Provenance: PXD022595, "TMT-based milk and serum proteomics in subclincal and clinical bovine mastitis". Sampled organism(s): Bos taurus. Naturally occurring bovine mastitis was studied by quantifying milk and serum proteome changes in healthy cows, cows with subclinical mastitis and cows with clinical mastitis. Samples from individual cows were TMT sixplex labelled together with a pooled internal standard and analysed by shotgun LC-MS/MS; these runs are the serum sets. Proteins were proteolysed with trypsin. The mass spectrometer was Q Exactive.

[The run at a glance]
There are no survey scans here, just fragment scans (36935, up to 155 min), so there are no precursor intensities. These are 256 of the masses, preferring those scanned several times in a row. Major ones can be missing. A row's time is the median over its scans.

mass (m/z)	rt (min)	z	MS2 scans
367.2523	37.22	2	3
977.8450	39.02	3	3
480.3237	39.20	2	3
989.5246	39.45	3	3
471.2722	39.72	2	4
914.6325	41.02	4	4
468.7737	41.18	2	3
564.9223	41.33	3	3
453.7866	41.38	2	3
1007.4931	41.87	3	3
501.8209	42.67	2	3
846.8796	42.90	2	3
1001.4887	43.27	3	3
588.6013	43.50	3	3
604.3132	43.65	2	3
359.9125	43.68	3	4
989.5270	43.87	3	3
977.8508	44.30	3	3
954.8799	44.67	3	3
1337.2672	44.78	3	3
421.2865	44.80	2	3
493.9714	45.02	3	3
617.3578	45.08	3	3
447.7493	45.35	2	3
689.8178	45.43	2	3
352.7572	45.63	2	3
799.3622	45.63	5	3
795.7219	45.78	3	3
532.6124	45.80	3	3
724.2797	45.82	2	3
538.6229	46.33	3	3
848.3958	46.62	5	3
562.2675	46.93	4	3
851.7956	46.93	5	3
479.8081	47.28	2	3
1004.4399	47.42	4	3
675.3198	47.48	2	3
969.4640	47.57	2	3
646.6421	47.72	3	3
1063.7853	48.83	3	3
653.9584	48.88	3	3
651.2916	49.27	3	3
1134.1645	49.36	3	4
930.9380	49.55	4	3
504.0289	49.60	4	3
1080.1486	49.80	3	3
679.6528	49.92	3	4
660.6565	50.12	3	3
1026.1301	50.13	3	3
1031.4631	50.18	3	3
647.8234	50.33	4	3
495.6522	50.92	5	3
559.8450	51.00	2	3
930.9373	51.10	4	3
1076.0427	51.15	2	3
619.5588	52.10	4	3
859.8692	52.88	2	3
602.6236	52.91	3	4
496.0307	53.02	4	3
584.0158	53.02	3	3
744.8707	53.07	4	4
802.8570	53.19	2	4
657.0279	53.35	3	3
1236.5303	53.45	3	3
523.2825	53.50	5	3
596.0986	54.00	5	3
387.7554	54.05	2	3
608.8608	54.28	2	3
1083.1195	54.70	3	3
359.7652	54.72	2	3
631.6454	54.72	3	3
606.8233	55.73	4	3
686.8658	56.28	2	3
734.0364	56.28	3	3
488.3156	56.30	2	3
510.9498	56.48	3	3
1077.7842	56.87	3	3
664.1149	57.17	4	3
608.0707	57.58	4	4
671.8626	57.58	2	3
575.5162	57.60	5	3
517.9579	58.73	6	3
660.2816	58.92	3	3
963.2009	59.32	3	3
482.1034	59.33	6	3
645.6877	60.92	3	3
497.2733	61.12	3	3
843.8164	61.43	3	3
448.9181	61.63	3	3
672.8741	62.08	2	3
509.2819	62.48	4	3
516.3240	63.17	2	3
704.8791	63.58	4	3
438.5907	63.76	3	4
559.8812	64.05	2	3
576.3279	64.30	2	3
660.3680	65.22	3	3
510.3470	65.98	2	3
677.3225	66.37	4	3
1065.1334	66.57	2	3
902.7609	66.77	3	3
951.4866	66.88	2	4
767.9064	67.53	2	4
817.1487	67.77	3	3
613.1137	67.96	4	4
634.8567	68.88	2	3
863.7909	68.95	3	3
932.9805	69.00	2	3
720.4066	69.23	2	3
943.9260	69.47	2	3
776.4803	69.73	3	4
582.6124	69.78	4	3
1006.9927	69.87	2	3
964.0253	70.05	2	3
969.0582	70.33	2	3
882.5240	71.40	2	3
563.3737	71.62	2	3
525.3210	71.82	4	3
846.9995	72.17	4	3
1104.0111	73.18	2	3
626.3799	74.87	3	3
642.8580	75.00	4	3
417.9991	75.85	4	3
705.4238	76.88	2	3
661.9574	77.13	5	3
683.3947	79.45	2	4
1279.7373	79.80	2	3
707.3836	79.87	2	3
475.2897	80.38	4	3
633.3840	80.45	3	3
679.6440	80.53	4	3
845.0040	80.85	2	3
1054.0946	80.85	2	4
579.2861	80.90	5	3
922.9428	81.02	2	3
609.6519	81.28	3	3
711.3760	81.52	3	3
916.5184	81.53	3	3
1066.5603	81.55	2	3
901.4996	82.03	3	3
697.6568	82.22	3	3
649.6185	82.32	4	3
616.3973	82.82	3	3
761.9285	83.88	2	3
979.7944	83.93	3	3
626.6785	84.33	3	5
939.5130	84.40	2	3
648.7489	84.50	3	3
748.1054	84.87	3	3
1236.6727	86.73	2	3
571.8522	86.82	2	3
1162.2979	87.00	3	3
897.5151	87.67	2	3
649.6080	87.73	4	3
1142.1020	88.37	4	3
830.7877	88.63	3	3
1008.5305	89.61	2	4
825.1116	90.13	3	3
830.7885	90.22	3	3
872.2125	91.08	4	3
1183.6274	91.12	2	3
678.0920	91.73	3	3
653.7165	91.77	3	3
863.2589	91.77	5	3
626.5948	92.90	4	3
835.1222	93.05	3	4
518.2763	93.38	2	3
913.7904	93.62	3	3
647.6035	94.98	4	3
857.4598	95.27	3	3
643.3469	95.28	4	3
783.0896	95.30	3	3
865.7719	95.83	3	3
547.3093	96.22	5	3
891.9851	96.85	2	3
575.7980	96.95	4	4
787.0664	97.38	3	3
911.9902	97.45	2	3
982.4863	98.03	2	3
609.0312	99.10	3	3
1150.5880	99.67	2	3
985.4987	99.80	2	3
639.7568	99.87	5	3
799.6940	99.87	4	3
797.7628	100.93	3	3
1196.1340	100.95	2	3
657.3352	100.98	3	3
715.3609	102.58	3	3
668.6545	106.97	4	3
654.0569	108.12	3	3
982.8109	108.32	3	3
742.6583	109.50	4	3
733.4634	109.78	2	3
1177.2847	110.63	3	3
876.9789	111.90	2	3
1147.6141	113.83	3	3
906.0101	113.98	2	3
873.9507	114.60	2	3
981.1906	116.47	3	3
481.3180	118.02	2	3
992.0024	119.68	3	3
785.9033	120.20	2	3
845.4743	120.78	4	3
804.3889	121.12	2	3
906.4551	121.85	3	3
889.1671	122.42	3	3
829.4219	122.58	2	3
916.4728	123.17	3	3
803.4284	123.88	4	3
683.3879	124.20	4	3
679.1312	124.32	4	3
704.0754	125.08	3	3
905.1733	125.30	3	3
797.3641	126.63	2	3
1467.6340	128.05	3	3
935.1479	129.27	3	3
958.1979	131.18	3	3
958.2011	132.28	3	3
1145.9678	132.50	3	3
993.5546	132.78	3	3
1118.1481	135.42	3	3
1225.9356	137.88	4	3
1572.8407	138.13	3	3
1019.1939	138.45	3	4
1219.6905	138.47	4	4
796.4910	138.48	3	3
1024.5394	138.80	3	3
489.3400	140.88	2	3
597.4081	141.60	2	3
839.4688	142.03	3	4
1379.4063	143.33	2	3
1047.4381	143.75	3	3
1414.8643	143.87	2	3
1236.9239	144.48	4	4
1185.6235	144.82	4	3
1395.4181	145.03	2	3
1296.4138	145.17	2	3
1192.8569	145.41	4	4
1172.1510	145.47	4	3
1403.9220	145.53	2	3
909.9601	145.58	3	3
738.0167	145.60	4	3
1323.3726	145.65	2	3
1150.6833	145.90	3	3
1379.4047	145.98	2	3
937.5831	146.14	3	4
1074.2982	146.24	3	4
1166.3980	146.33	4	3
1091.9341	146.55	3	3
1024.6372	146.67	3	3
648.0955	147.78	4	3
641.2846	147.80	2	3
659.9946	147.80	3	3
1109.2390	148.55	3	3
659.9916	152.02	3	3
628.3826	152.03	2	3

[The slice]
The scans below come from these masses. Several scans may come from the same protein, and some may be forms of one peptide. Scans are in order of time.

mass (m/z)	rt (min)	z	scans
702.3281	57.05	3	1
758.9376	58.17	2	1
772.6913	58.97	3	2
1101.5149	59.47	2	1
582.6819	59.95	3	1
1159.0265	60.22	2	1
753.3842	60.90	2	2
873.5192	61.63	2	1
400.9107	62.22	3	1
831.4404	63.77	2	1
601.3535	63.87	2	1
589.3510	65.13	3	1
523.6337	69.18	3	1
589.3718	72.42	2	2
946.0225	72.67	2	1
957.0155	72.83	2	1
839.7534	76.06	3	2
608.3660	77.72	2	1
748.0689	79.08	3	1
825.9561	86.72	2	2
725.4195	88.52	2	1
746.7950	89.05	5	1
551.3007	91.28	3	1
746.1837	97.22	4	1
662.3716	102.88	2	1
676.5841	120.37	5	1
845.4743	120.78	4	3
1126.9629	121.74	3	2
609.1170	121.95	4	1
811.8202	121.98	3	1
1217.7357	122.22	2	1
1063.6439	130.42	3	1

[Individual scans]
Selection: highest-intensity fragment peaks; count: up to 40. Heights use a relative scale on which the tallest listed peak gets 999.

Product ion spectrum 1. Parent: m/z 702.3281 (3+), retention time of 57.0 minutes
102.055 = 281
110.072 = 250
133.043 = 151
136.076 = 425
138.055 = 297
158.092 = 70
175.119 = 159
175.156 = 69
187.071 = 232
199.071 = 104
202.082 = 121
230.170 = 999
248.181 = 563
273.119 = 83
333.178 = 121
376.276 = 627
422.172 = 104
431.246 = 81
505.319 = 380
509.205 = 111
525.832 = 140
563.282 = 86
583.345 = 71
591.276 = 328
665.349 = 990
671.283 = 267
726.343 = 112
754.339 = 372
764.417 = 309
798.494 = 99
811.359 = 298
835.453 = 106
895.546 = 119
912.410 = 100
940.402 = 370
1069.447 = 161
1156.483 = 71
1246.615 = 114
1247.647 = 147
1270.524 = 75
Proposed sequence: (+229.16)-SNC(+57.02)YGEESNAVC(+57.02)EK(+229.16) [99%]
Assigned peaks:
102.055	E immonium
133.043	C(cam) immonium
136.076	Y immonium
187.071	int. GE
202.082	int. SN
230.170	tag ion
273.119	int. SNA
333.178	y3^2+
376.276	y1
431.246	b2
505.319	y2
563.282	a3
591.276	b3
665.349	y3
726.343	a4
754.339	b4
764.417	y4
811.359	b5
835.453	y5
912.410	a6
940.402	b6
1069.447	b7
1156.483	b8
1270.524	b9

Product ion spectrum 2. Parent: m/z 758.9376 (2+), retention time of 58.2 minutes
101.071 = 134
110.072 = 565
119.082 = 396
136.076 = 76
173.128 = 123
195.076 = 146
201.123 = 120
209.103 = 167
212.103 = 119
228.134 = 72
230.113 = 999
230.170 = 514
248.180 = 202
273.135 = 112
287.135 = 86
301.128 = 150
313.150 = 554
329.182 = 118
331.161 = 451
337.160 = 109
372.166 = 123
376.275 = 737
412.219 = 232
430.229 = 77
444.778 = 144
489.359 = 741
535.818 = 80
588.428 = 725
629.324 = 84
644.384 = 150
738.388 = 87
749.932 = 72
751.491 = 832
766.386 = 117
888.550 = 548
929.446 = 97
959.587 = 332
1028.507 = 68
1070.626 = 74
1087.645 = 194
Proposed sequence: TQTVQAHYVLK(+229.16) [99%]
Assigned peaks:
101.071	Q immonium
110.072	H immonium
136.076	Y immonium
173.128	int. TV-CO
201.123	int. TV
209.103	int. AH
212.103	b2-H2O
228.134	int. VQ
230.113	b2
230.170	tag ion
273.135	int. HY-CO
301.128	int. HY
313.150	b3-H2O
329.182	int. QTV
331.161	b3
337.160	int. QAH
372.166	int. AHY
376.275	y1
412.219	b4-H2O
430.229	b4
444.778	y5^2+
489.359	y2
535.818	y7-NH3^2+
588.428	y3
629.324	b6
644.384	y9^2+
738.388	a7
749.932	prec-H2O^2+
751.491	y4
766.386	b7
888.550	y5
929.446	b8
959.587	y6
1028.507	b9
1070.626	y7-NH3
1087.645	y7

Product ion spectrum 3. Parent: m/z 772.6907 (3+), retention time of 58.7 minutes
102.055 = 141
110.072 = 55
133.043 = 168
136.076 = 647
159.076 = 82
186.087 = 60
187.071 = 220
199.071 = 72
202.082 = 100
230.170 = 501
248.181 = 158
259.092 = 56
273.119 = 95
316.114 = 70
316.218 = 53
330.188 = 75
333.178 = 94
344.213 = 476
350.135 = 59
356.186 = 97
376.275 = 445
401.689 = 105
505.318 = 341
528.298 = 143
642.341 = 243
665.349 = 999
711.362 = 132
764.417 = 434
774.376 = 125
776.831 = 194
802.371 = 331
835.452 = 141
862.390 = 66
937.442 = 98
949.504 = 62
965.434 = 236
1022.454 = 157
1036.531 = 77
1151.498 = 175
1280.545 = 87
Compared with scan 1, this peptide measures about 211.09 Da heavier. Recurring here: scan 1's y1, y2, y3, y3^2+, y4 and y5. Shifted by that mass: scan 1's b2 to 642.341 (b4 here), b3 to 802.371 (b5 here), b4 to 965.434 (b6 here), b5 to 1022.454 (b7 here), b6 to 1151.498 (b8 here).
Proposed sequence: (+229.16)-NPSNC(+57.02)YGEESNAVC(+57.02)EK(+229.16) [99%]
Assigned peaks:
102.055	E immonium
133.043	C(cam) immonium
136.076	Y immonium
159.076	int. GE-CO
186.087	int. NA
187.071	int. GE
202.082	int. SN
230.170	tag ion
259.092	int. EE
273.119	int. SNA
316.114	int. GEE
316.218	a1
333.178	y3^2+
344.213	b1
350.135	int. YGE
376.275	y1
505.318	y2
528.298	b3
642.341	b4
665.349	y3
764.417	y4
774.376	a5
802.371	b5
835.452	y5
937.442	a6
949.504	y6
965.434	b6
1022.454	b7
1036.531	y7
1151.498	b8
1280.545	b9

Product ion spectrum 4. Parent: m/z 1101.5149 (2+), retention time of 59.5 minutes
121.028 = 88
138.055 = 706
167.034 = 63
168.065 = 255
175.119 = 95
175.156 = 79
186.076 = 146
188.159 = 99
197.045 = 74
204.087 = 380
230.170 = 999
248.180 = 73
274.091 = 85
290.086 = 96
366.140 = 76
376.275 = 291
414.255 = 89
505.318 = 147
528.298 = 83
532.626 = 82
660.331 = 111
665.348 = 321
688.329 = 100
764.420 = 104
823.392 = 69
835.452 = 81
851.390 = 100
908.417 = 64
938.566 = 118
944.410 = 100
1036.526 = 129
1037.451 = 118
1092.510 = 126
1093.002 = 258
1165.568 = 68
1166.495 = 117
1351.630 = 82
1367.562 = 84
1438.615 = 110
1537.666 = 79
Compared with scan 1, the neutral mass is about 97.05 Da heavier. Recurring here: scan 1's y1, y2, y3, y4 and y5. Moved by the same mass: scan 1's b2 to 528.298 (b3 here), b3 to 688.329 (b4 here), b4 to 851.390 (b5 here), b5 to 908.417 (b6 here), b6 to 1037.451 (b7 here).
Proposed sequence: (+229.16)-PSNC(+57.02)YGEESNAVC(+57.02)EK(+229.16) [99%]
Assigned peaks:
230.170	tag ion
376.275	y1
414.255	b2
505.318	y2
528.298	b3
660.331	a4
665.348	y3
688.329	b4
764.420	y4
823.392	a5
835.452	y5
851.390	b5
908.417	b6
1036.526	y7
1037.451	b7
1092.510	prec-H2O^2+
1093.002	prec-NH3^2+
1165.568	y8
1166.495	b8
1351.630	y10
1367.562	b10
1438.615	b11
1537.666	b12

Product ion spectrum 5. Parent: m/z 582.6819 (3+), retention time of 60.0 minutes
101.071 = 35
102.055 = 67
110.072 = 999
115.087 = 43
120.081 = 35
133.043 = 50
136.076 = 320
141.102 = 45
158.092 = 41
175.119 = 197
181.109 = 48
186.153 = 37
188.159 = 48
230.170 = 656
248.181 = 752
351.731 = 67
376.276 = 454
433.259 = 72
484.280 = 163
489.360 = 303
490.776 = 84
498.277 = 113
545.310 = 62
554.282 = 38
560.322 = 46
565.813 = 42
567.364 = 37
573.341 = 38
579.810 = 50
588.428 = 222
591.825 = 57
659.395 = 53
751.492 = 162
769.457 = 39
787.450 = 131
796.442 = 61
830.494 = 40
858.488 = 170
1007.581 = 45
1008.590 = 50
Compared with scan 2, the neutral mass is about 229.16 Da heavier. Shared peaks include that scan's y1, y2, y3 and y4. Moved by the same mass: scan 2's b3 to 560.322, b4 to 659.395, b6 to 858.488.
Proposed sequence: (+229.16)-TQTVQAHYVLK(+229.16) [99%]
Assigned peaks:
101.071	Q immonium
110.072	H immonium
136.076	Y immonium
230.170	tag ion
376.276	y1
489.360	y2
498.277	b7^2+
560.322	b3
579.810	b8^2+
588.428	y3
659.395	b4
751.492	y4
787.450	b5
830.494	a6
858.488	b6

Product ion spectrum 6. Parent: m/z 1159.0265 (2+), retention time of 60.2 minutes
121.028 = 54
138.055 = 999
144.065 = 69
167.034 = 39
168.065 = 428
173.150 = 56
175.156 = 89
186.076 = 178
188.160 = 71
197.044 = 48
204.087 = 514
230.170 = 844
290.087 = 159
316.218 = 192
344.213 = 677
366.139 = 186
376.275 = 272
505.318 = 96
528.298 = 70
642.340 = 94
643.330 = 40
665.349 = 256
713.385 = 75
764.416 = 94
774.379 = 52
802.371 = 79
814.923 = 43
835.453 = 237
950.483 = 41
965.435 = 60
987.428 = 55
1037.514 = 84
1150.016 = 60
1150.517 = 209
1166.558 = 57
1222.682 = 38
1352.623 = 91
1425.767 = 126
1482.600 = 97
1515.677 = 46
Compared with scan 3, this peptide measures about 0.99 Da heavier. Recurring here: scan 3's b4, b5, b6, y1, y2, y3, y4 and y5. Shifted by that mass: that scan's y6 to 950.483, y7 to 1037.514.
Proposed sequence: (+229.16)-NPSNC(+57.02)YGEESN(+0.98)AVC(+57.02)EK(+229.16) [99%]
Assigned peaks:
230.170	tag ion
316.218	a1
344.213	b1
376.275	y1
505.318	y2
528.298	b3
642.340	b4
665.349	y3
764.416	y4
774.379	a5
802.371	b5
835.453	y5
950.483	y6
965.435	b6
987.428	y15^2+
1037.514	y7
1150.016	prec-H2O^2+
1150.517	prec-NH3^2+
1166.558	y8
1352.623	y10
1482.600	b11
1515.677	y11

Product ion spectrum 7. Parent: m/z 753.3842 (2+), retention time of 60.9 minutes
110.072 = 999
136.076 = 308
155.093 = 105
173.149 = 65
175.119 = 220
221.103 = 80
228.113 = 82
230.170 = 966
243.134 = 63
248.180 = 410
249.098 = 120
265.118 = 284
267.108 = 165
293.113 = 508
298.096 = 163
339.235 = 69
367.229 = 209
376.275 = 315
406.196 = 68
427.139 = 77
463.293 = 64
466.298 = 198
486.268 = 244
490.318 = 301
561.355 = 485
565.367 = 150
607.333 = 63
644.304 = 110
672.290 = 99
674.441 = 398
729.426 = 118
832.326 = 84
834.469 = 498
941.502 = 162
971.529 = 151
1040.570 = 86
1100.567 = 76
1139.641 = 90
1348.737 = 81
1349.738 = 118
Proposed sequence: YEIEHC(+57.02)LANK(+229.16) [99%]
Assigned peaks:
110.072	H immonium
136.076	Y immonium
230.170	tag ion
243.134	int. EI
249.098	int. EH-H2O
265.118	a2
267.108	int. EH
293.113	b2
298.096	int. HC(+57.02)
376.275	y1
406.196	b3
427.139	int. EHC(+57.02)
486.268	y6^2+
490.318	y2
561.355	y3
607.333	y8^2+
674.441	y4
832.326	b6
834.469	y5
971.529	y6
1100.567	y7

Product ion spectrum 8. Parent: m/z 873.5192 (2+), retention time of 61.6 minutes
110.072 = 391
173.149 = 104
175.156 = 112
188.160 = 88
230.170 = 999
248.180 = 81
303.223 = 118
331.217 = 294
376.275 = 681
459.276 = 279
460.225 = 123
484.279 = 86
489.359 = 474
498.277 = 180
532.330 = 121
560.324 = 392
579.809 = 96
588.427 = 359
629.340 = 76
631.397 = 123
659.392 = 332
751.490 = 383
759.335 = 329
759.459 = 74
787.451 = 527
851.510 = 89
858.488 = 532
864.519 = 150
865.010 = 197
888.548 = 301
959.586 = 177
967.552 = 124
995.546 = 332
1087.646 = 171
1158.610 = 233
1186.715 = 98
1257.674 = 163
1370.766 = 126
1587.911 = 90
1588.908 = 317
The same neutral mass as scan 5, at another charge, but 2 min later. The peaks in common include that scan's b5, b6, b7^2+, b8^2+, y1, y2, y3 and y4.
Proposed sequence: (+229.16)-TQTVQAHYVLK(+229.16) [99%]
Assigned peaks:
110.072	H immonium
230.170	tag ion
303.223	a1
331.217	b1
376.275	y1
459.276	b2
489.359	y2
498.277	b7^2+
532.330	a3
560.324	b3
579.809	b8^2+
588.427	y3
629.340	b9^2+
631.397	a4
659.392	b4
751.490	y4
759.459	a5
787.451	b5
858.488	b6
864.519	prec-H2O^2+
865.010	prec-NH3^2+
888.548	y5
959.586	y6
967.552	a7
995.546	b7
1087.646	y7
1158.610	b8
1186.715	y8
1257.674	b9
1370.766	b10

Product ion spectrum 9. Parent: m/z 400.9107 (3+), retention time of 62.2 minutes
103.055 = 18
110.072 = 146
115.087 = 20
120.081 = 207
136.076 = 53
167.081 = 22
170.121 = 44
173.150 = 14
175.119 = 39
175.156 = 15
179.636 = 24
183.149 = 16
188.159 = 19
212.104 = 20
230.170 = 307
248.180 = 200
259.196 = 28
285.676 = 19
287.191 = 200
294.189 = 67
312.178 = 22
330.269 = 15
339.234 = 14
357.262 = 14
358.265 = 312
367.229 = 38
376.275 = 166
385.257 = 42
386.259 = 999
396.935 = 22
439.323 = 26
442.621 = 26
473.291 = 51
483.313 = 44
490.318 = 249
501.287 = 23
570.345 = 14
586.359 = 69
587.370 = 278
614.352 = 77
Proposed sequence: (+229.16)-GVPMPNK(+229.16) [99%]
Assigned peaks:
212.104	int. PN
230.170	tag ion
259.196	a1
285.676	y3-NH3^2+
287.191	b1
294.189	y3^2+
358.265	a2
376.275	y1
386.259	b2
473.291	y2-NH3
483.313	b3
490.318	y2
570.345	y3-NH3
586.359	a4
587.370	y3
614.352	b4

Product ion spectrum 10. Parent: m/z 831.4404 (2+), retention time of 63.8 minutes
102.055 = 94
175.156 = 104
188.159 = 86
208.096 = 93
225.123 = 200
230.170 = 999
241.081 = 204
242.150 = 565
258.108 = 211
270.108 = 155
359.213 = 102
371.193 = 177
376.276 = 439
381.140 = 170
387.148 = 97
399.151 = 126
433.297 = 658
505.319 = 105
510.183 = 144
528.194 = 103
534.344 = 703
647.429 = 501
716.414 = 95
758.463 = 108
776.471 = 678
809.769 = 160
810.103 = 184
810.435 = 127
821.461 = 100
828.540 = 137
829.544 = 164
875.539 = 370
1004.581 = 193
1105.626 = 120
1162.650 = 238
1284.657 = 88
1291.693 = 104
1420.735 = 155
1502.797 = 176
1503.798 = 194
Proposed sequence: IQEEGTEVELTGK(+229.16) [99%]
Assigned peaks:
102.055	E immonium
225.123	b2-NH3
230.170	tag ion
242.150	b2
258.108	int. QE
371.193	b3
376.276	y1
387.148	int. QEE
433.297	y2
534.344	y3
647.429	y4
758.463	y5-H2O
776.471	y5
875.539	y6
1004.581	y7
1105.626	y8
1162.650	y9
1291.693	y10
1420.735	y11

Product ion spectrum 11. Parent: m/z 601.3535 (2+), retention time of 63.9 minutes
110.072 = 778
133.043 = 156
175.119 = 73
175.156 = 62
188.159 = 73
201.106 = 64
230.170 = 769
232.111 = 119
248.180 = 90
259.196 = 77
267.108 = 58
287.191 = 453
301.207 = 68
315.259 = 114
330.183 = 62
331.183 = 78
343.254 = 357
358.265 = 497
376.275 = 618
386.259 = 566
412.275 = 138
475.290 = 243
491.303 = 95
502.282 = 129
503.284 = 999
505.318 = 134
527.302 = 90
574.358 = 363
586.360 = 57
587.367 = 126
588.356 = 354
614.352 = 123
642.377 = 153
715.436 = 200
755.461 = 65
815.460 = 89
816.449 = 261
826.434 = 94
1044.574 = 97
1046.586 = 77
Compared with scan 9, this peptide measures about 0.98 Da heavier. Recurring here: scan 9's b1, b2, b4 and y1. Shifted by that mass: scan 9's y2 to 491.303, y3 to 588.356.
Proposed sequence: (+229.16)-GVPMPN(+0.98)K(+229.16) [99%]
Assigned peaks:
230.170	tag ion
259.196	a1
287.191	b1
358.265	a2
376.275	y1
386.259	b2
491.303	y2
586.360	a4
588.356	y3
614.352	b4
816.449	y5
826.434	b6

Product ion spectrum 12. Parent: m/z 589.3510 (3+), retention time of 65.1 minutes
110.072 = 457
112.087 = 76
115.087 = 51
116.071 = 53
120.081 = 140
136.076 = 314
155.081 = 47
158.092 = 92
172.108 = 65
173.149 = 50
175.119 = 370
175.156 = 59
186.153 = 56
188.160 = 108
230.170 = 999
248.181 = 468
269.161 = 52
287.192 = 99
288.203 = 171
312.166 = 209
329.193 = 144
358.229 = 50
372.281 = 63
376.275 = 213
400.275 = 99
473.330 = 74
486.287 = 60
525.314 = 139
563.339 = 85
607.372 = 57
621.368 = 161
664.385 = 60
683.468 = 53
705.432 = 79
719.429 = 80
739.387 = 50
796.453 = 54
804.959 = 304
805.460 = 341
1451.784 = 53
Proposed sequence: (+229.16)-GLYTYGK(+229.16)PVPGR [99%]
Assigned peaks:
112.087	R-NH3 immonium
136.076	Y immonium
158.092	y1-NH3
175.119	y1
230.170	tag ion
287.192	b1
312.166	y3-NH3
329.193	y3
372.281	a2
400.275	b2
525.314	y5
563.339	b3
621.368	b7^2+
664.385	b4
719.429	b9^2+

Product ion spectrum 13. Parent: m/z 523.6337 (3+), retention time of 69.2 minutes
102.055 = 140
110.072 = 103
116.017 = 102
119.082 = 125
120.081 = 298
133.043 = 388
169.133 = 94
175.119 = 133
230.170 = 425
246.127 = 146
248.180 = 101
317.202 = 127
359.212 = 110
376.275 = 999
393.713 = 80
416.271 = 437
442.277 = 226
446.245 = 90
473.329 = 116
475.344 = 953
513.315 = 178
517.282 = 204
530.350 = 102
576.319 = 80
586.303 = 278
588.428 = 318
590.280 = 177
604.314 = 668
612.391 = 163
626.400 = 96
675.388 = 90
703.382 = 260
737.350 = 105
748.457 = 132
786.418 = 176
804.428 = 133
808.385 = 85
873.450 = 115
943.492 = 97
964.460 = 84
Proposed sequence: (+229.16)-SVPVESDIAPVAR [99%]
Assigned peaks:
102.055	E immonium
175.119	y1
230.170	tag ion
317.202	b1
416.271	b2
442.277	y4
612.391	b4
626.400	y6
943.492	b7

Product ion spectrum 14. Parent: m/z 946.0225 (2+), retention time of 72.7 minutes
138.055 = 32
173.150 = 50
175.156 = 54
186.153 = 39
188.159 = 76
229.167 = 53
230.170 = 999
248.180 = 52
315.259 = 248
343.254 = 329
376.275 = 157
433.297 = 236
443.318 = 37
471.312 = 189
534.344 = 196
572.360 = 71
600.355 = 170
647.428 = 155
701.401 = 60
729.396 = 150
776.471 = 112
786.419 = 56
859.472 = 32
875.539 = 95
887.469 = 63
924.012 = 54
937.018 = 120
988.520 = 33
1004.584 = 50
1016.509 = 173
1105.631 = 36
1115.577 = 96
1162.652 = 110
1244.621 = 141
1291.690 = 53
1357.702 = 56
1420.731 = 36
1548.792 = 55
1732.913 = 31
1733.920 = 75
Compared with scan 10, the neutral mass is about 229.16 Da heavier. Recurring here: that scan's y4, y5, y6, y7, y8, y9, y10 and y11. Shifted by that mass: that scan's b2 to 471.312, b3 to 600.355.
Proposed sequence: (+229.16)-IQEEGTEVELTGK(+229.16) [99%]
Assigned peaks:
230.170	tag ion
315.259	a1
343.254	b1
376.275	y1
433.297	y2
443.318	a2
471.312	b2
534.344	y3
572.360	a3
600.355	b3
647.428	y4
701.401	a4
729.396	b4
776.471	y5
786.419	b5
859.472	a6
875.539	y6
887.469	b6
937.018	prec-H2O^2+
988.520	a7
1004.584	y7
1016.509	b7
1105.631	y8
1115.577	b8
1162.652	y9
1244.621	b9
1291.690	y10
1357.702	b10
1420.731	y11
1548.792	y12

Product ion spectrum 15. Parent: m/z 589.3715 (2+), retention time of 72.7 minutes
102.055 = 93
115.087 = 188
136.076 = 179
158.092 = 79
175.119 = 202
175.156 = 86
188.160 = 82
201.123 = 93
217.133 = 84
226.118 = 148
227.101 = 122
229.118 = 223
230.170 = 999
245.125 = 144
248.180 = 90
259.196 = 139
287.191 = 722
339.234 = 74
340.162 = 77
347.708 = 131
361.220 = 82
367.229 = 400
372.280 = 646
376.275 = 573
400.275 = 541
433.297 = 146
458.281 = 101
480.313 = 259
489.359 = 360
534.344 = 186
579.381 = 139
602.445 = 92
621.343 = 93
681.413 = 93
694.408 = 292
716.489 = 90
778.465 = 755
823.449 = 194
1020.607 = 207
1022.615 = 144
Proposed sequence: (+229.16)-GIPFTGK(+229.16) [99%]
Assigned peaks:
230.170	tag ion
259.196	a1
287.191	b1
372.280	a2
376.275	y1
400.275	b2
433.297	y2
534.344	y3
681.413	y4
778.465	y5
Looks chimeric with: (+229.16)-HLVDEPQNLIK(+229.16) (3+, m/z 588.69): b2 480.313, y2 489.359, b3 579.381, y3 602.445, b4 694.408, y4 716.489, b5 823.449

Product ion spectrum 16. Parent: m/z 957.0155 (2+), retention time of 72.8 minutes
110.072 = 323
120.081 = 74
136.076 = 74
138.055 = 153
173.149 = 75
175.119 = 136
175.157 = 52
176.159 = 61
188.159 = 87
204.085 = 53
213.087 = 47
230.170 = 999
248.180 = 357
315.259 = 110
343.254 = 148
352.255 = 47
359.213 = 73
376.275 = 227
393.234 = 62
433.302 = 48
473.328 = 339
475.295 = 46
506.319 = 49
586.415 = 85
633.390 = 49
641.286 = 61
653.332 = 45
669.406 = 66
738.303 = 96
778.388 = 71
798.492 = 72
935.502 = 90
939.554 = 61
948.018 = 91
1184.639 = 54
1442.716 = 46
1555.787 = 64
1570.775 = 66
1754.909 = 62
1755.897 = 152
Proposed sequence: (+229.16)-IQEEGTEVELTGK(+229.16) and a sodium ion in place of a proton (+21.982 Da), position not fixed by the fragments [40%]
Assigned peaks:
230.170	tag ion
315.259	a1
343.254	b1
376.275	y1
433.302	y2
948.018	prec-H2O^2+
1184.639	y9
1442.716	y11
1570.775	y12

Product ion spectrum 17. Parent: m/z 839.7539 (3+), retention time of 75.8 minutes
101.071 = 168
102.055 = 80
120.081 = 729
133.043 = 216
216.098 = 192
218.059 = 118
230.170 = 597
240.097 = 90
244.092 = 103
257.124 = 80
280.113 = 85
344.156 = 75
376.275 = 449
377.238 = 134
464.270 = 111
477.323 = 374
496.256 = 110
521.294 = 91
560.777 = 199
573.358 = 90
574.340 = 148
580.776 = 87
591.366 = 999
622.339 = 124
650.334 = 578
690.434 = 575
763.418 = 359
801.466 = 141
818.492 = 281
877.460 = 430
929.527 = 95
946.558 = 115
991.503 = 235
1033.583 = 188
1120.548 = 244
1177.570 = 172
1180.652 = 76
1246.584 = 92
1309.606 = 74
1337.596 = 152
Proposed sequence: (+229.16)-FSGELNNEGC(+57.02)FSQQVNTK(+229.16) [99%]
Assigned peaks:
101.071	Q immonium
102.055	E immonium
120.081	F immonium
133.043	C(cam) immonium
216.098	int. SQ
218.059	int. GC(+57.02)
230.170	tag ion
244.092	int. NE
257.124	int. QQ
344.156	int. SQQ
376.275	y1
377.238	b1
464.270	b2
477.323	y2
521.294	b3
573.358	y3-H2O
574.340	y3-NH3
591.366	y3
622.339	a4
650.334	b4
690.434	y4
763.418	b5
801.466	y5-NH3
818.492	y5
877.460	b6
929.527	y6-NH3
946.558	y6
991.503	b7
1033.583	y7
1120.548	b8
1177.570	b9
1180.652	y8
1309.606	a10
1337.596	b10

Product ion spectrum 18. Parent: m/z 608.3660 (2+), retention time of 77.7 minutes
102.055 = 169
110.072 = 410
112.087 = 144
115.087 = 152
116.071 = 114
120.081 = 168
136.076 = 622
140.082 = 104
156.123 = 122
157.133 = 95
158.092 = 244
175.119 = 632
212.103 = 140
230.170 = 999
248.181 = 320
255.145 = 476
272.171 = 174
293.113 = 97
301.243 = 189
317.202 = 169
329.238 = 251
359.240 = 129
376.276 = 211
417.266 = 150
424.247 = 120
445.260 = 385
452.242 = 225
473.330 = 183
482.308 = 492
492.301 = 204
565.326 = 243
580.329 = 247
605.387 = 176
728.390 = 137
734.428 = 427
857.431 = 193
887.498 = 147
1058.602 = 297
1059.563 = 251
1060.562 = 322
Proposed sequence: (+229.16)-VYLEPLPR [99%]
Assigned peaks:
102.055	E immonium
112.087	R-NH3 immonium
136.076	Y immonium
158.092	y1-NH3
175.119	y1
230.170	tag ion
255.145	y2-NH3
272.171	y2
301.243	a1
329.238	b1
482.308	y4
492.301	b2
605.387	b3
734.428	b4
887.498	y7

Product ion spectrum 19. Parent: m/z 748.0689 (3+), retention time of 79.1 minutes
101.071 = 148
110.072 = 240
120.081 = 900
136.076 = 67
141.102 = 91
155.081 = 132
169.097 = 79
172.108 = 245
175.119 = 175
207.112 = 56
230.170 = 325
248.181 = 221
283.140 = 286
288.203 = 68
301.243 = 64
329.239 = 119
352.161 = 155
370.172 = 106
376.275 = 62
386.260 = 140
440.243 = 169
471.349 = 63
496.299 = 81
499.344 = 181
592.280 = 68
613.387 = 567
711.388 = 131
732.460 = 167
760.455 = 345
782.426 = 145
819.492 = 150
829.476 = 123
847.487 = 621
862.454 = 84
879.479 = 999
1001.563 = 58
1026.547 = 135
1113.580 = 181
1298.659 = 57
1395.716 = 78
Proposed sequence: (+229.16)-VGLNFSPGQSFPASQAHLR [99%]
Assigned peaks:
101.071	Q immonium
110.072	H immonium
120.081	F immonium
141.102	int. PA-CO
155.081	int. PG
169.097	int. PA
175.119	y1
230.170	tag ion
283.140	int. PGQ
288.203	y2
301.243	a1
329.239	b1
370.172	int. SPGQ
386.260	b2
440.243	y8^2+
471.349	a3
496.299	y4
499.344	b3
592.280	int. PASQAH
613.387	b4
711.388	y6
732.460	a5
760.455	b5
782.426	y7
819.492	a6
829.476	b6-H2O
847.487	b6
862.454	y8-NH3
879.479	y8
1001.563	b8
1026.547	y9
1113.580	y10
1298.659	y12
1395.716	y13

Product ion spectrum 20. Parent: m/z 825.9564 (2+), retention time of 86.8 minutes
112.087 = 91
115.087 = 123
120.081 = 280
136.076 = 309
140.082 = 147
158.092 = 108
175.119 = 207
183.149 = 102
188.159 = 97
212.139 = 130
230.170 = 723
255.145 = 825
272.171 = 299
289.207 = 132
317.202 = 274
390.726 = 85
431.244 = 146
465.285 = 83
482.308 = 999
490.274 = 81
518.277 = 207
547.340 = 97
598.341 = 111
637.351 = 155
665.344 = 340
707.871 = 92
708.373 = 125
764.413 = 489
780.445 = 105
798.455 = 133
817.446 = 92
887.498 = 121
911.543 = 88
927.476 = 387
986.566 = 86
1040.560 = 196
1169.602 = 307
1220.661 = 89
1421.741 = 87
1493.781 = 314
Compared with scan 18, the neutral mass is about 435.18 Da heavier. The peaks in common include scan 18's y1, y2, y4 and y7. Shifted by that mass: scan 18's b1 to 764.413 (b5 here), b2 to 927.476 (b6 here), b3 to 1040.560 (b7 here), b4 to 1169.602 (b8 here).
Proposed sequence: (+229.16)-SNSFVYLEPLPR [99%]
Assigned peaks:
112.087	R-NH3 immonium
120.081	F immonium
136.076	Y immonium
158.092	y1-NH3
175.119	y1
230.170	tag ion
255.145	y2-NH3
272.171	y2
289.207	a1
317.202	b1
431.244	b2
465.285	y4-NH3
482.308	y4
518.277	b3
637.351	a4
665.344	b4
764.413	b5
817.446	prec-NH3^2+
887.498	y7
927.476	b6
986.566	y8
1040.560	b7
1169.602	b8
1220.661	y10
Looks chimeric with: (+229.16)-SPPSVTLFPPSTEELNGNK(+229.16) (3+, m/z 824.78): y3 547.340, b4 598.341, b6 798.455, b7 911.543

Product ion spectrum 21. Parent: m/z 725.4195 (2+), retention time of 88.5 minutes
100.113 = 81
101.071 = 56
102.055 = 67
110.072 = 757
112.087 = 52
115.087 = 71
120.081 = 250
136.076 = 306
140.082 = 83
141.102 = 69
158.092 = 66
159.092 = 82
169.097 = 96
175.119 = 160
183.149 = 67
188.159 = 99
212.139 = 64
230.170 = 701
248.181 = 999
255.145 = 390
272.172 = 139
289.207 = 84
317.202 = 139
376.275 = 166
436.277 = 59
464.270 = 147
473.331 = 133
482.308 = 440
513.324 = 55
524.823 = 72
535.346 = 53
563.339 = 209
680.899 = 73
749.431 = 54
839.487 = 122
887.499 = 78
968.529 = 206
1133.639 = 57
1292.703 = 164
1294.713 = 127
Relative to scan 20, this peptide measures about 201.07 Da lighter. Recurring here: scan 20's b1, y1, y2, y4 and y7. Shifted by that mass: that scan's b4 to 464.270 (b2 here), b5 to 563.339 (b3 here), b7 to 839.487 (b5 here), b8 to 968.529 (b6 here).
Proposed sequence: (+229.16)-SFVYLEPLPR [99%]
Assigned peaks:
102.055	E immonium
112.087	R-NH3 immonium
120.081	F immonium
136.076	Y immonium
158.092	y1-NH3
175.119	y1
230.170	tag ion
255.145	y2-NH3
272.172	y2
289.207	a1
317.202	b1
436.277	a2
464.270	b2
482.308	y4
535.346	a3
563.339	b3
839.487	b5
887.499	y7
968.529	b6
1133.639	y9

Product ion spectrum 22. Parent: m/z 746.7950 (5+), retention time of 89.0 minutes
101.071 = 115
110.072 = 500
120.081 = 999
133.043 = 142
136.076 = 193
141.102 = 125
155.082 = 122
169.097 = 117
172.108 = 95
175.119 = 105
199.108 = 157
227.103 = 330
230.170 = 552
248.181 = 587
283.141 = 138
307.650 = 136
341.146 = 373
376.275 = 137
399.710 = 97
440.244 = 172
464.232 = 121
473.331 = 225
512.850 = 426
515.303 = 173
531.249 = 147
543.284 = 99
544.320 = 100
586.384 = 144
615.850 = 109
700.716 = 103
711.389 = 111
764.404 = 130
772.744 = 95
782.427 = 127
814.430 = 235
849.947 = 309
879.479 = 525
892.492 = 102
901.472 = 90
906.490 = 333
Proposed sequence: (+229.16)-YEIEHC(+57.02)LANK(+229.16)VGLNFSPGQSFPASQAHLR with an M+1 precursor [85%]
Assigned peaks:
101.071	Q immonium
110.072	H immonium
120.081	F immonium
133.043	C(cam) immonium
136.076	Y immonium
175.119	y1
230.170	tag ion
283.141	int. PGQ
440.244	y8^2+
531.249	b6^2+
700.716	b14^3+
711.389	y6
764.404	b4
782.427	y7
879.479	y8

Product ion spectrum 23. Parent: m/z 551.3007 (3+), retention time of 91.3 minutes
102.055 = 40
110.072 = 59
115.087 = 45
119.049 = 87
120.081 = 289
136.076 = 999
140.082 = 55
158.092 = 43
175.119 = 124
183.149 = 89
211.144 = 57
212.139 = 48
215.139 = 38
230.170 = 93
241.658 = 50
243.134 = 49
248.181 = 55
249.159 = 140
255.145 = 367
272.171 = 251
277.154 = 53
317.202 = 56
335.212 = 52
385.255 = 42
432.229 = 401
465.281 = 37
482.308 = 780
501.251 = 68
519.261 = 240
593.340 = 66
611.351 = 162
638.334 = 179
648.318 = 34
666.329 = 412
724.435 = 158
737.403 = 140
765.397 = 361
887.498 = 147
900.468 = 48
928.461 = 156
Against scan 20, the neutral mass is about 0.98 Da heavier. The peaks in common include scan 20's b1, y1, y2, y4 and y7. Moved by the same mass: that scan's b2 to 432.229, b3 to 519.261, b4 to 666.329, b5 to 765.397, b6 to 928.461.
Proposed sequence: (+229.16)-SN(+0.98)SFVYLEPLPR [99%]
Assigned peaks:
102.055	E immonium
120.081	F immonium
136.076	Y immonium
158.092	y1-NH3
175.119	y1
183.149	int. PL-CO
211.144	int. PL
215.139	int. LE-CO
230.170	tag ion
241.658	y4^2+
243.134	int. LE
249.159	int. YL-CO
255.145	y2-NH3
272.171	y2
277.154	int. YL
317.202	b1
385.255	y3
432.229	b2
465.281	y4-NH3
482.308	y4
501.251	b3-H2O
519.261	b3
593.340	y5-H2O
611.351	y5
638.334	a4
648.318	b4-H2O
666.329	b4
724.435	y6
737.403	a5
765.397	b5
887.498	y7
900.468	a6
928.461	b6

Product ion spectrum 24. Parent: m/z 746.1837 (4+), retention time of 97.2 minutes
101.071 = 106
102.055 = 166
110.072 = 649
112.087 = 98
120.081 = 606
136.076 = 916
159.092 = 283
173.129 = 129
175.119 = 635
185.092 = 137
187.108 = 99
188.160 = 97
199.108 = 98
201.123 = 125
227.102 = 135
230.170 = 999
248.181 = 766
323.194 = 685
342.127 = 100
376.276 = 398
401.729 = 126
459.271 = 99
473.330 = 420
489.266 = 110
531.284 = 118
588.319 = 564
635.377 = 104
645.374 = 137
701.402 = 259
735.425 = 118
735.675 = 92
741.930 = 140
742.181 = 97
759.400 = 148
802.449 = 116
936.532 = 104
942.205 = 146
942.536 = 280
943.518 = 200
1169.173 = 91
Proposed sequence: (+229.16)-GATEITTTITK(+229.16)LSFVTVDSNLRR [90%]
Assigned peaks:
102.055	E immonium
112.087	R-NH3 immonium
120.081	F immonium
175.119	y1
230.170	tag ion
323.194	y5^2+
459.271	b3
588.319	b4
645.374	y5
701.402	b5
741.930	prec-NH3^4+
742.181	prec-NH3^4+ 13C
802.449	b6
936.532	b22^3+
1169.173	b18^2+

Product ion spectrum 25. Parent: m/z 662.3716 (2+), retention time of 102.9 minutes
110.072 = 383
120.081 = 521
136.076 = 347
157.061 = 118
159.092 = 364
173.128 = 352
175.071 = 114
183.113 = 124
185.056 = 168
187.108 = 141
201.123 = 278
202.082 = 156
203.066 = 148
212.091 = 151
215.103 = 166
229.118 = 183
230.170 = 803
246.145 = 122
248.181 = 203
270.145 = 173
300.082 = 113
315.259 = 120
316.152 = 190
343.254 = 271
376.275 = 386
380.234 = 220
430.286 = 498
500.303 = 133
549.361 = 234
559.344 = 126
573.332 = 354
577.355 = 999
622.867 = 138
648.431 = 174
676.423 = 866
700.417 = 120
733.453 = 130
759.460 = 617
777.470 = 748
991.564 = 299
Proposed sequence: (+229.16)-LSFVTVDSNL [99%]
Assigned peaks:
120.081	F immonium
173.128	int. VT-CO
175.071	int. DS-CO
183.113	int. VT-H2O
185.056	int. DS-H2O
187.108	int. VD-CO
201.123	int. VT
202.082	int. SN
203.066	int. DS
215.103	int. VD
229.118	y2-NH3
230.170	tag ion
246.145	y2
315.259	a1
316.152	y3-NH3
343.254	b1
430.286	b2
549.361	a3
559.344	b3-H2O
577.355	b3
648.431	a4
676.423	b4
759.460	b5-H2O
777.470	b5
991.564	b7

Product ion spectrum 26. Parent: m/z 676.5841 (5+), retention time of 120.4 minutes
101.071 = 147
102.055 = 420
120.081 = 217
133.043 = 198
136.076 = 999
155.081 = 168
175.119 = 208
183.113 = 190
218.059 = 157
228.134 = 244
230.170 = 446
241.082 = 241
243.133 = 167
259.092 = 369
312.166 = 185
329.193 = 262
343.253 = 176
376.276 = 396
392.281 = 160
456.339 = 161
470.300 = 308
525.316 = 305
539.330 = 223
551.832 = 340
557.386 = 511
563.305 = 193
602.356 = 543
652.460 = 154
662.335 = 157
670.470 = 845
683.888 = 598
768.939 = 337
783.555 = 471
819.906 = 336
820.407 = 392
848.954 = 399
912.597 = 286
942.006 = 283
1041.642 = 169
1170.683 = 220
Against scan 12, this peptide measures about 1612.85 Da heavier. Shared peaks include that scan's y1, y3 and y5.
Proposed sequence: (+229.16)-IITILEEEVQVSVC(+57.02)GLYTYGK(+229.16)PVPGR [99%]
Assigned peaks:
101.071	Q immonium
102.055	E immonium
133.043	C(cam) immonium
136.076	Y immonium
155.081	int. PG
175.119	y1
218.059	int. C(+57.02)G
228.134	int. VQ
230.170	tag ion
241.082	int. EE-H2O
243.133	int. LE
259.092	int. EE
312.166	y3-NH3
329.193	y3
343.253	b1
456.339	b2
470.300	y7^2+
525.316	y5
551.832	y8^2+
557.386	b3
602.356	y9^2+
652.460	b4-H2O
670.470	b4
683.888	y10^2+
768.939	y12^2+
783.555	b5
848.954	y13^2+
912.597	b6
942.006	y15^2+
1041.642	b7
1170.683	b8

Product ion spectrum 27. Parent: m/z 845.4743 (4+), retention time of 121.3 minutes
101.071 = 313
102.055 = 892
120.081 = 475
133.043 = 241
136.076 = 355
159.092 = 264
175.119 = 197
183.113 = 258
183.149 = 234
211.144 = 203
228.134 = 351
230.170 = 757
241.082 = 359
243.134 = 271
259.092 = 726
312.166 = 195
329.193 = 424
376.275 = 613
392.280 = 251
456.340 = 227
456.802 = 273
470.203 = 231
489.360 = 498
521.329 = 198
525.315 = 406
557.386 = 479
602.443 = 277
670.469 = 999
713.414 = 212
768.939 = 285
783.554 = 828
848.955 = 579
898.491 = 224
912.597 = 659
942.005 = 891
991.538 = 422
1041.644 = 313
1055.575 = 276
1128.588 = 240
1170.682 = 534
The same neutral mass as scan 26, in a different charge state. Shared peaks include that scan's b7, b8, y1, y3, y5, y12^2+, y13^2+ and y15^2+.
Proposed sequence: (+229.16)-IITILEEEVQVSVC(+57.02)GLYTYGK(+229.16)PVPGR [99%]
Assigned peaks:
101.071	Q immonium
102.055	E immonium
133.043	C(cam) immonium
136.076	Y immonium
175.119	y1
228.134	int. VQ
230.170	tag ion
241.082	int. EE-H2O
243.134	int. LE
259.092	int. EE
312.166	y3-NH3
329.193	y3
456.340	b2
525.315	y5
557.386	b3
670.469	b4
768.939	y12^2+
783.554	b5
848.955	y13^2+
898.491	y14^2+
912.597	b6
942.005	y15^2+
991.538	y16^2+
1041.644	b7
1055.575	y17^2+
1170.682	b8

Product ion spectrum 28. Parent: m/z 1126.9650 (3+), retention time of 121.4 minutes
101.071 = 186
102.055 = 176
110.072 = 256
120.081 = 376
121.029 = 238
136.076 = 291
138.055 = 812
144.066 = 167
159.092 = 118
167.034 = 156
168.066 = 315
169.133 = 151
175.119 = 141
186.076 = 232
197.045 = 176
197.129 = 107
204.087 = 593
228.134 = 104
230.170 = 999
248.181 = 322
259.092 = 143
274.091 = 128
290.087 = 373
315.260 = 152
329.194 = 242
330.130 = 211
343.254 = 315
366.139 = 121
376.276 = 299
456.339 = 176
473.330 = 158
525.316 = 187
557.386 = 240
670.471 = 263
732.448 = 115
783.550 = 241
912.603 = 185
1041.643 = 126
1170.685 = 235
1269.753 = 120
The same neutral mass as scan 27, in a different charge state and at about the same time. Shared peaks include scan 27's b4, b5, b6, b7, b8, y1, y3 and y5.
Proposed sequence: (+229.16)-IITILEEEVQVSVC(+57.02)GLYTYGK(+229.16)PVPGR [90%]
Assigned peaks:
101.071	Q immonium
102.055	E immonium
136.076	Y immonium
175.119	y1
230.170	tag ion
315.260	a1
329.194	y3
343.254	b1
456.339	b2
525.316	y5
557.386	b3
670.471	b4
783.550	b5
912.603	b6
1041.643	b7
1170.685	b8
1269.753	b9

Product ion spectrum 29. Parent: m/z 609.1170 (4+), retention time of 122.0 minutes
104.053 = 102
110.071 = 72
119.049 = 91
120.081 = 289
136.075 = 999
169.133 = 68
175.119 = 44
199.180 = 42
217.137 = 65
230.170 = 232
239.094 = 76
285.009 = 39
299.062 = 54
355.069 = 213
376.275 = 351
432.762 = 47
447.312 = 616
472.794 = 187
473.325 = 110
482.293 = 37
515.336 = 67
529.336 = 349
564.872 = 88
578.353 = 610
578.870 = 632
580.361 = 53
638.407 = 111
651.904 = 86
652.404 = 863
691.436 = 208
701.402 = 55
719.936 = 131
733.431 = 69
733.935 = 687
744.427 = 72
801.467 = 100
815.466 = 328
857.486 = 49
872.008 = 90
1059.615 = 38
Proposed sequence: (+229.16)-DLK(+229.16)ELVFYYLIMAK(+229.16) [99%]
Assigned peaks:
104.053	M immonium
120.081	F immonium
136.075	Y immonium
230.170	tag ion
376.275	y1
447.312	y2
472.794	b4^2+
529.336	b5^2+
578.353	y3
578.870	b6^2+
652.404	b7^2+
691.436	y4
733.935	b8^2+
815.466	b9^2+
872.008	b10^2+

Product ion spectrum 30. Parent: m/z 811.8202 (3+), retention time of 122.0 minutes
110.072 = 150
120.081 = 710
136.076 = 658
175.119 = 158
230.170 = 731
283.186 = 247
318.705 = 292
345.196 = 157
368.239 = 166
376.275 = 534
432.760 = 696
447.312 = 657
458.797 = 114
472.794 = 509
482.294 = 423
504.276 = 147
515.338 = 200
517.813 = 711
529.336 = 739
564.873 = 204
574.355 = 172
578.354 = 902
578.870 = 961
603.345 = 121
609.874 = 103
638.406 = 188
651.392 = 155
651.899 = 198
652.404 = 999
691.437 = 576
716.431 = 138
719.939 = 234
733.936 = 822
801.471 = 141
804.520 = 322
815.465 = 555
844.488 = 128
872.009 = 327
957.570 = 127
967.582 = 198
The same neutral mass as scan 29, at another charge and at about the same time. Recurring here: scan 29's b7^2+, b8^2+, b9^2+, b10^2+, y1, y2, y3 and y4.
Proposed sequence: (+229.16)-DLK(+229.16)ELVFYYLIMAK(+229.16) [99%]
Assigned peaks:
120.081	F immonium
136.076	Y immonium
230.170	tag ion
345.196	b1
376.275	y1
447.312	y2
472.794	b4^2+
529.336	b5^2+
578.354	y3
578.870	b6^2+
652.404	b7^2+
691.437	y4
733.936	b8^2+
804.520	y5
815.465	b9^2+
872.009	b10^2+
967.582	y6

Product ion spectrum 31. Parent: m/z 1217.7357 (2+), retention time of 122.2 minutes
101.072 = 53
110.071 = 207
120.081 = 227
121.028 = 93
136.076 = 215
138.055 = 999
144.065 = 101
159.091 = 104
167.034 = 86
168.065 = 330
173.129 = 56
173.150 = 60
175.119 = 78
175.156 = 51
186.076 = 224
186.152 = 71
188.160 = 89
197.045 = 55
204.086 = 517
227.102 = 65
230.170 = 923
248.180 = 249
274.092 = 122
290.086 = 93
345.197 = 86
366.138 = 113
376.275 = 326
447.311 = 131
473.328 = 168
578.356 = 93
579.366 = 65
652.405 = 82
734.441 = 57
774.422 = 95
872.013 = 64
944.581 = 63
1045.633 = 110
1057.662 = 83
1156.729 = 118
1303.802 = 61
Proposed sequence: (+229.16)-DLK(+229.16)ELVFYYLIMAK(+229.16) with an M+1 precursor [90%]
Assigned peaks:
120.081	F immonium
136.076	Y immonium
230.170	tag ion
345.197	b1
376.275	y1
447.311	y2
578.356	y3
652.405	b7^2+
872.013	b10^2+
944.581	b4
1057.662	b5
1156.729	b6
1303.802	b7

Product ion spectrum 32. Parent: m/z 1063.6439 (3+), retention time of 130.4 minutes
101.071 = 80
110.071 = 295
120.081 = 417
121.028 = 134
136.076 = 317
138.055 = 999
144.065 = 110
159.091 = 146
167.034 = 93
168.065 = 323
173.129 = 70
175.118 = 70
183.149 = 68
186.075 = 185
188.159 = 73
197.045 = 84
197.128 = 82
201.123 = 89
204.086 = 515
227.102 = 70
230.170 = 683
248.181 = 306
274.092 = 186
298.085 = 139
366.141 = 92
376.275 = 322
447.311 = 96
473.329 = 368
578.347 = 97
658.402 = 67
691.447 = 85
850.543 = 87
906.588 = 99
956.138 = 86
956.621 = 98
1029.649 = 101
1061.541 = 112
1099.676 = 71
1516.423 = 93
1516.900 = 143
Proposed sequence: (+229.16)-GQVLK(+229.16)DLK(+229.16)ELVFYYLIMAK(+229.16) with an M+1 precursor [65%] or (+229.16)-GQ(+0.98)VLK(+229.16)DLK(+229.16)ELVFYYLIMAK(+229.16) [5%]
Assigned peaks (best match):
101.071	Q immonium
120.081	F immonium
136.076	Y immonium
230.170	tag ion
376.275	y1
447.311	y2
578.347	y3
691.447	y4
906.588	b10^2+
1029.649	b12^2+
1099.676	b6

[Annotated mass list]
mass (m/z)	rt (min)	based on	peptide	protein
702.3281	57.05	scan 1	(+229.16)-SNC(+57.02)YGEESNAVC(+57.02)EK(+229.16)	A2M
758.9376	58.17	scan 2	TQTVQAHYVLK(+229.16)	A2M
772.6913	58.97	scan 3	(+229.16)-NPSNC(+57.02)YGEESNAVC(+57.02)EK(+229.16)	A2M
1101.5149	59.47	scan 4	(+229.16)-PSNC(+57.02)YGEESNAVC(+57.02)EK(+229.16)	A2M
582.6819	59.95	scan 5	(+229.16)-TQTVQAHYVLK(+229.16)	A2M
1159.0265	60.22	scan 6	(+229.16)-NPSNC(+57.02)YGEESN(+0.98)AVC(+57.02)EK(+229.16)	A2M
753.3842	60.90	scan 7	YEIEHC(+57.02)LANK(+229.16)	A2M
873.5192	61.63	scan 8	(+229.16)-TQTVQAHYVLK(+229.16)	A2M
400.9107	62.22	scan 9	(+229.16)-GVPMPNK(+229.16)	A2M
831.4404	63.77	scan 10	IQEEGTEVELTGK(+229.16)	A2M
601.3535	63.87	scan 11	(+229.16)-GVPMPN(+0.98)K(+229.16)	A2M
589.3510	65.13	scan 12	(+229.16)-GLYTYGK(+229.16)PVPGR	A2M
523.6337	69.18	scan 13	(+229.16)-SVPVESDIAPVAR	A2M
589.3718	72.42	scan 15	(+229.16)-GIPFTGK(+229.16)	A2M
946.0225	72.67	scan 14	(+229.16)-IQEEGTEVELTGK(+229.16)	A2M
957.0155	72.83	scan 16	(+229.16)-IQEEGTEVELTGK(+229.16) with a sodium ion in place of a proton (+21.982 Da); the site is not settled (only a guess)	A2M, if the peptide is right
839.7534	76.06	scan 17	(+229.16)-FSGELNNEGC(+57.02)FSQQVNTK(+229.16)	A2M
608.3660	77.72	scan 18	(+229.16)-VYLEPLPR	A2M
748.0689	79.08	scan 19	(+229.16)-VGLNFSPGQSFPASQAHLR	A2M
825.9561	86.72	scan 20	(+229.16)-SNSFVYLEPLPR	A2M
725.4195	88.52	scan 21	(+229.16)-SFVYLEPLPR	A2M
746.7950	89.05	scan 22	(+229.16)-YEIEHC(+57.02)LANK(+229.16)VGLNFSPGQSFPASQAHLR with an M+1 precursor	A2M
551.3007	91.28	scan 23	(+229.16)-SN(+0.98)SFVYLEPLPR	A2M
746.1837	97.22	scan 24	(+229.16)-GATEITTTITK(+229.16)LSFVTVDSNLRR	A2M
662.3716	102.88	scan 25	(+229.16)-LSFVTVDSNL	A2M
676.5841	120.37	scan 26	(+229.16)-IITILEEEVQVSVC(+57.02)GLYTYGK(+229.16)PVPGR	A2M
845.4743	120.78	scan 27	(+229.16)-IITILEEEVQVSVC(+57.02)GLYTYGK(+229.16)PVPGR	A2M
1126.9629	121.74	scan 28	(+229.16)-IITILEEEVQVSVC(+57.02)GLYTYGK(+229.16)PVPGR	A2M
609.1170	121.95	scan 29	(+229.16)-DLK(+229.16)ELVFYYLIMAK(+229.16)	A2M
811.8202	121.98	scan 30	(+229.16)-DLK(+229.16)ELVFYYLIMAK(+229.16)	A2M
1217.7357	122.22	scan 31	(+229.16)-DLK(+229.16)ELVFYYLIMAK(+229.16) with an M+1 precursor	A2M
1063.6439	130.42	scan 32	(+229.16)-GQVLK(+229.16)DLK(+229.16)ELVFYYLIMAK(+229.16) with an M+1 precursor (uncertain)	A2M, if the peptide is right

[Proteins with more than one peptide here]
- Scans 1, 2, 3, 4, 5, 6, 7, 8, 9, 10, 11, 12, 13, 14, 15, 17, 18, 19, 20, 21, 22, 23, 24, 25, 26, 27, 28, 29, 30 and 31: 20 peptides of Alpha-2-macroglobulin (A2M, Q7SIH1). These scans cover residues 238-263, 274-307, 326-368, 376-382, 455-466, 473-483, 489-502, 527-539 and 558-586 of its 1510 residues. Scans 16 and 32 may belong here too.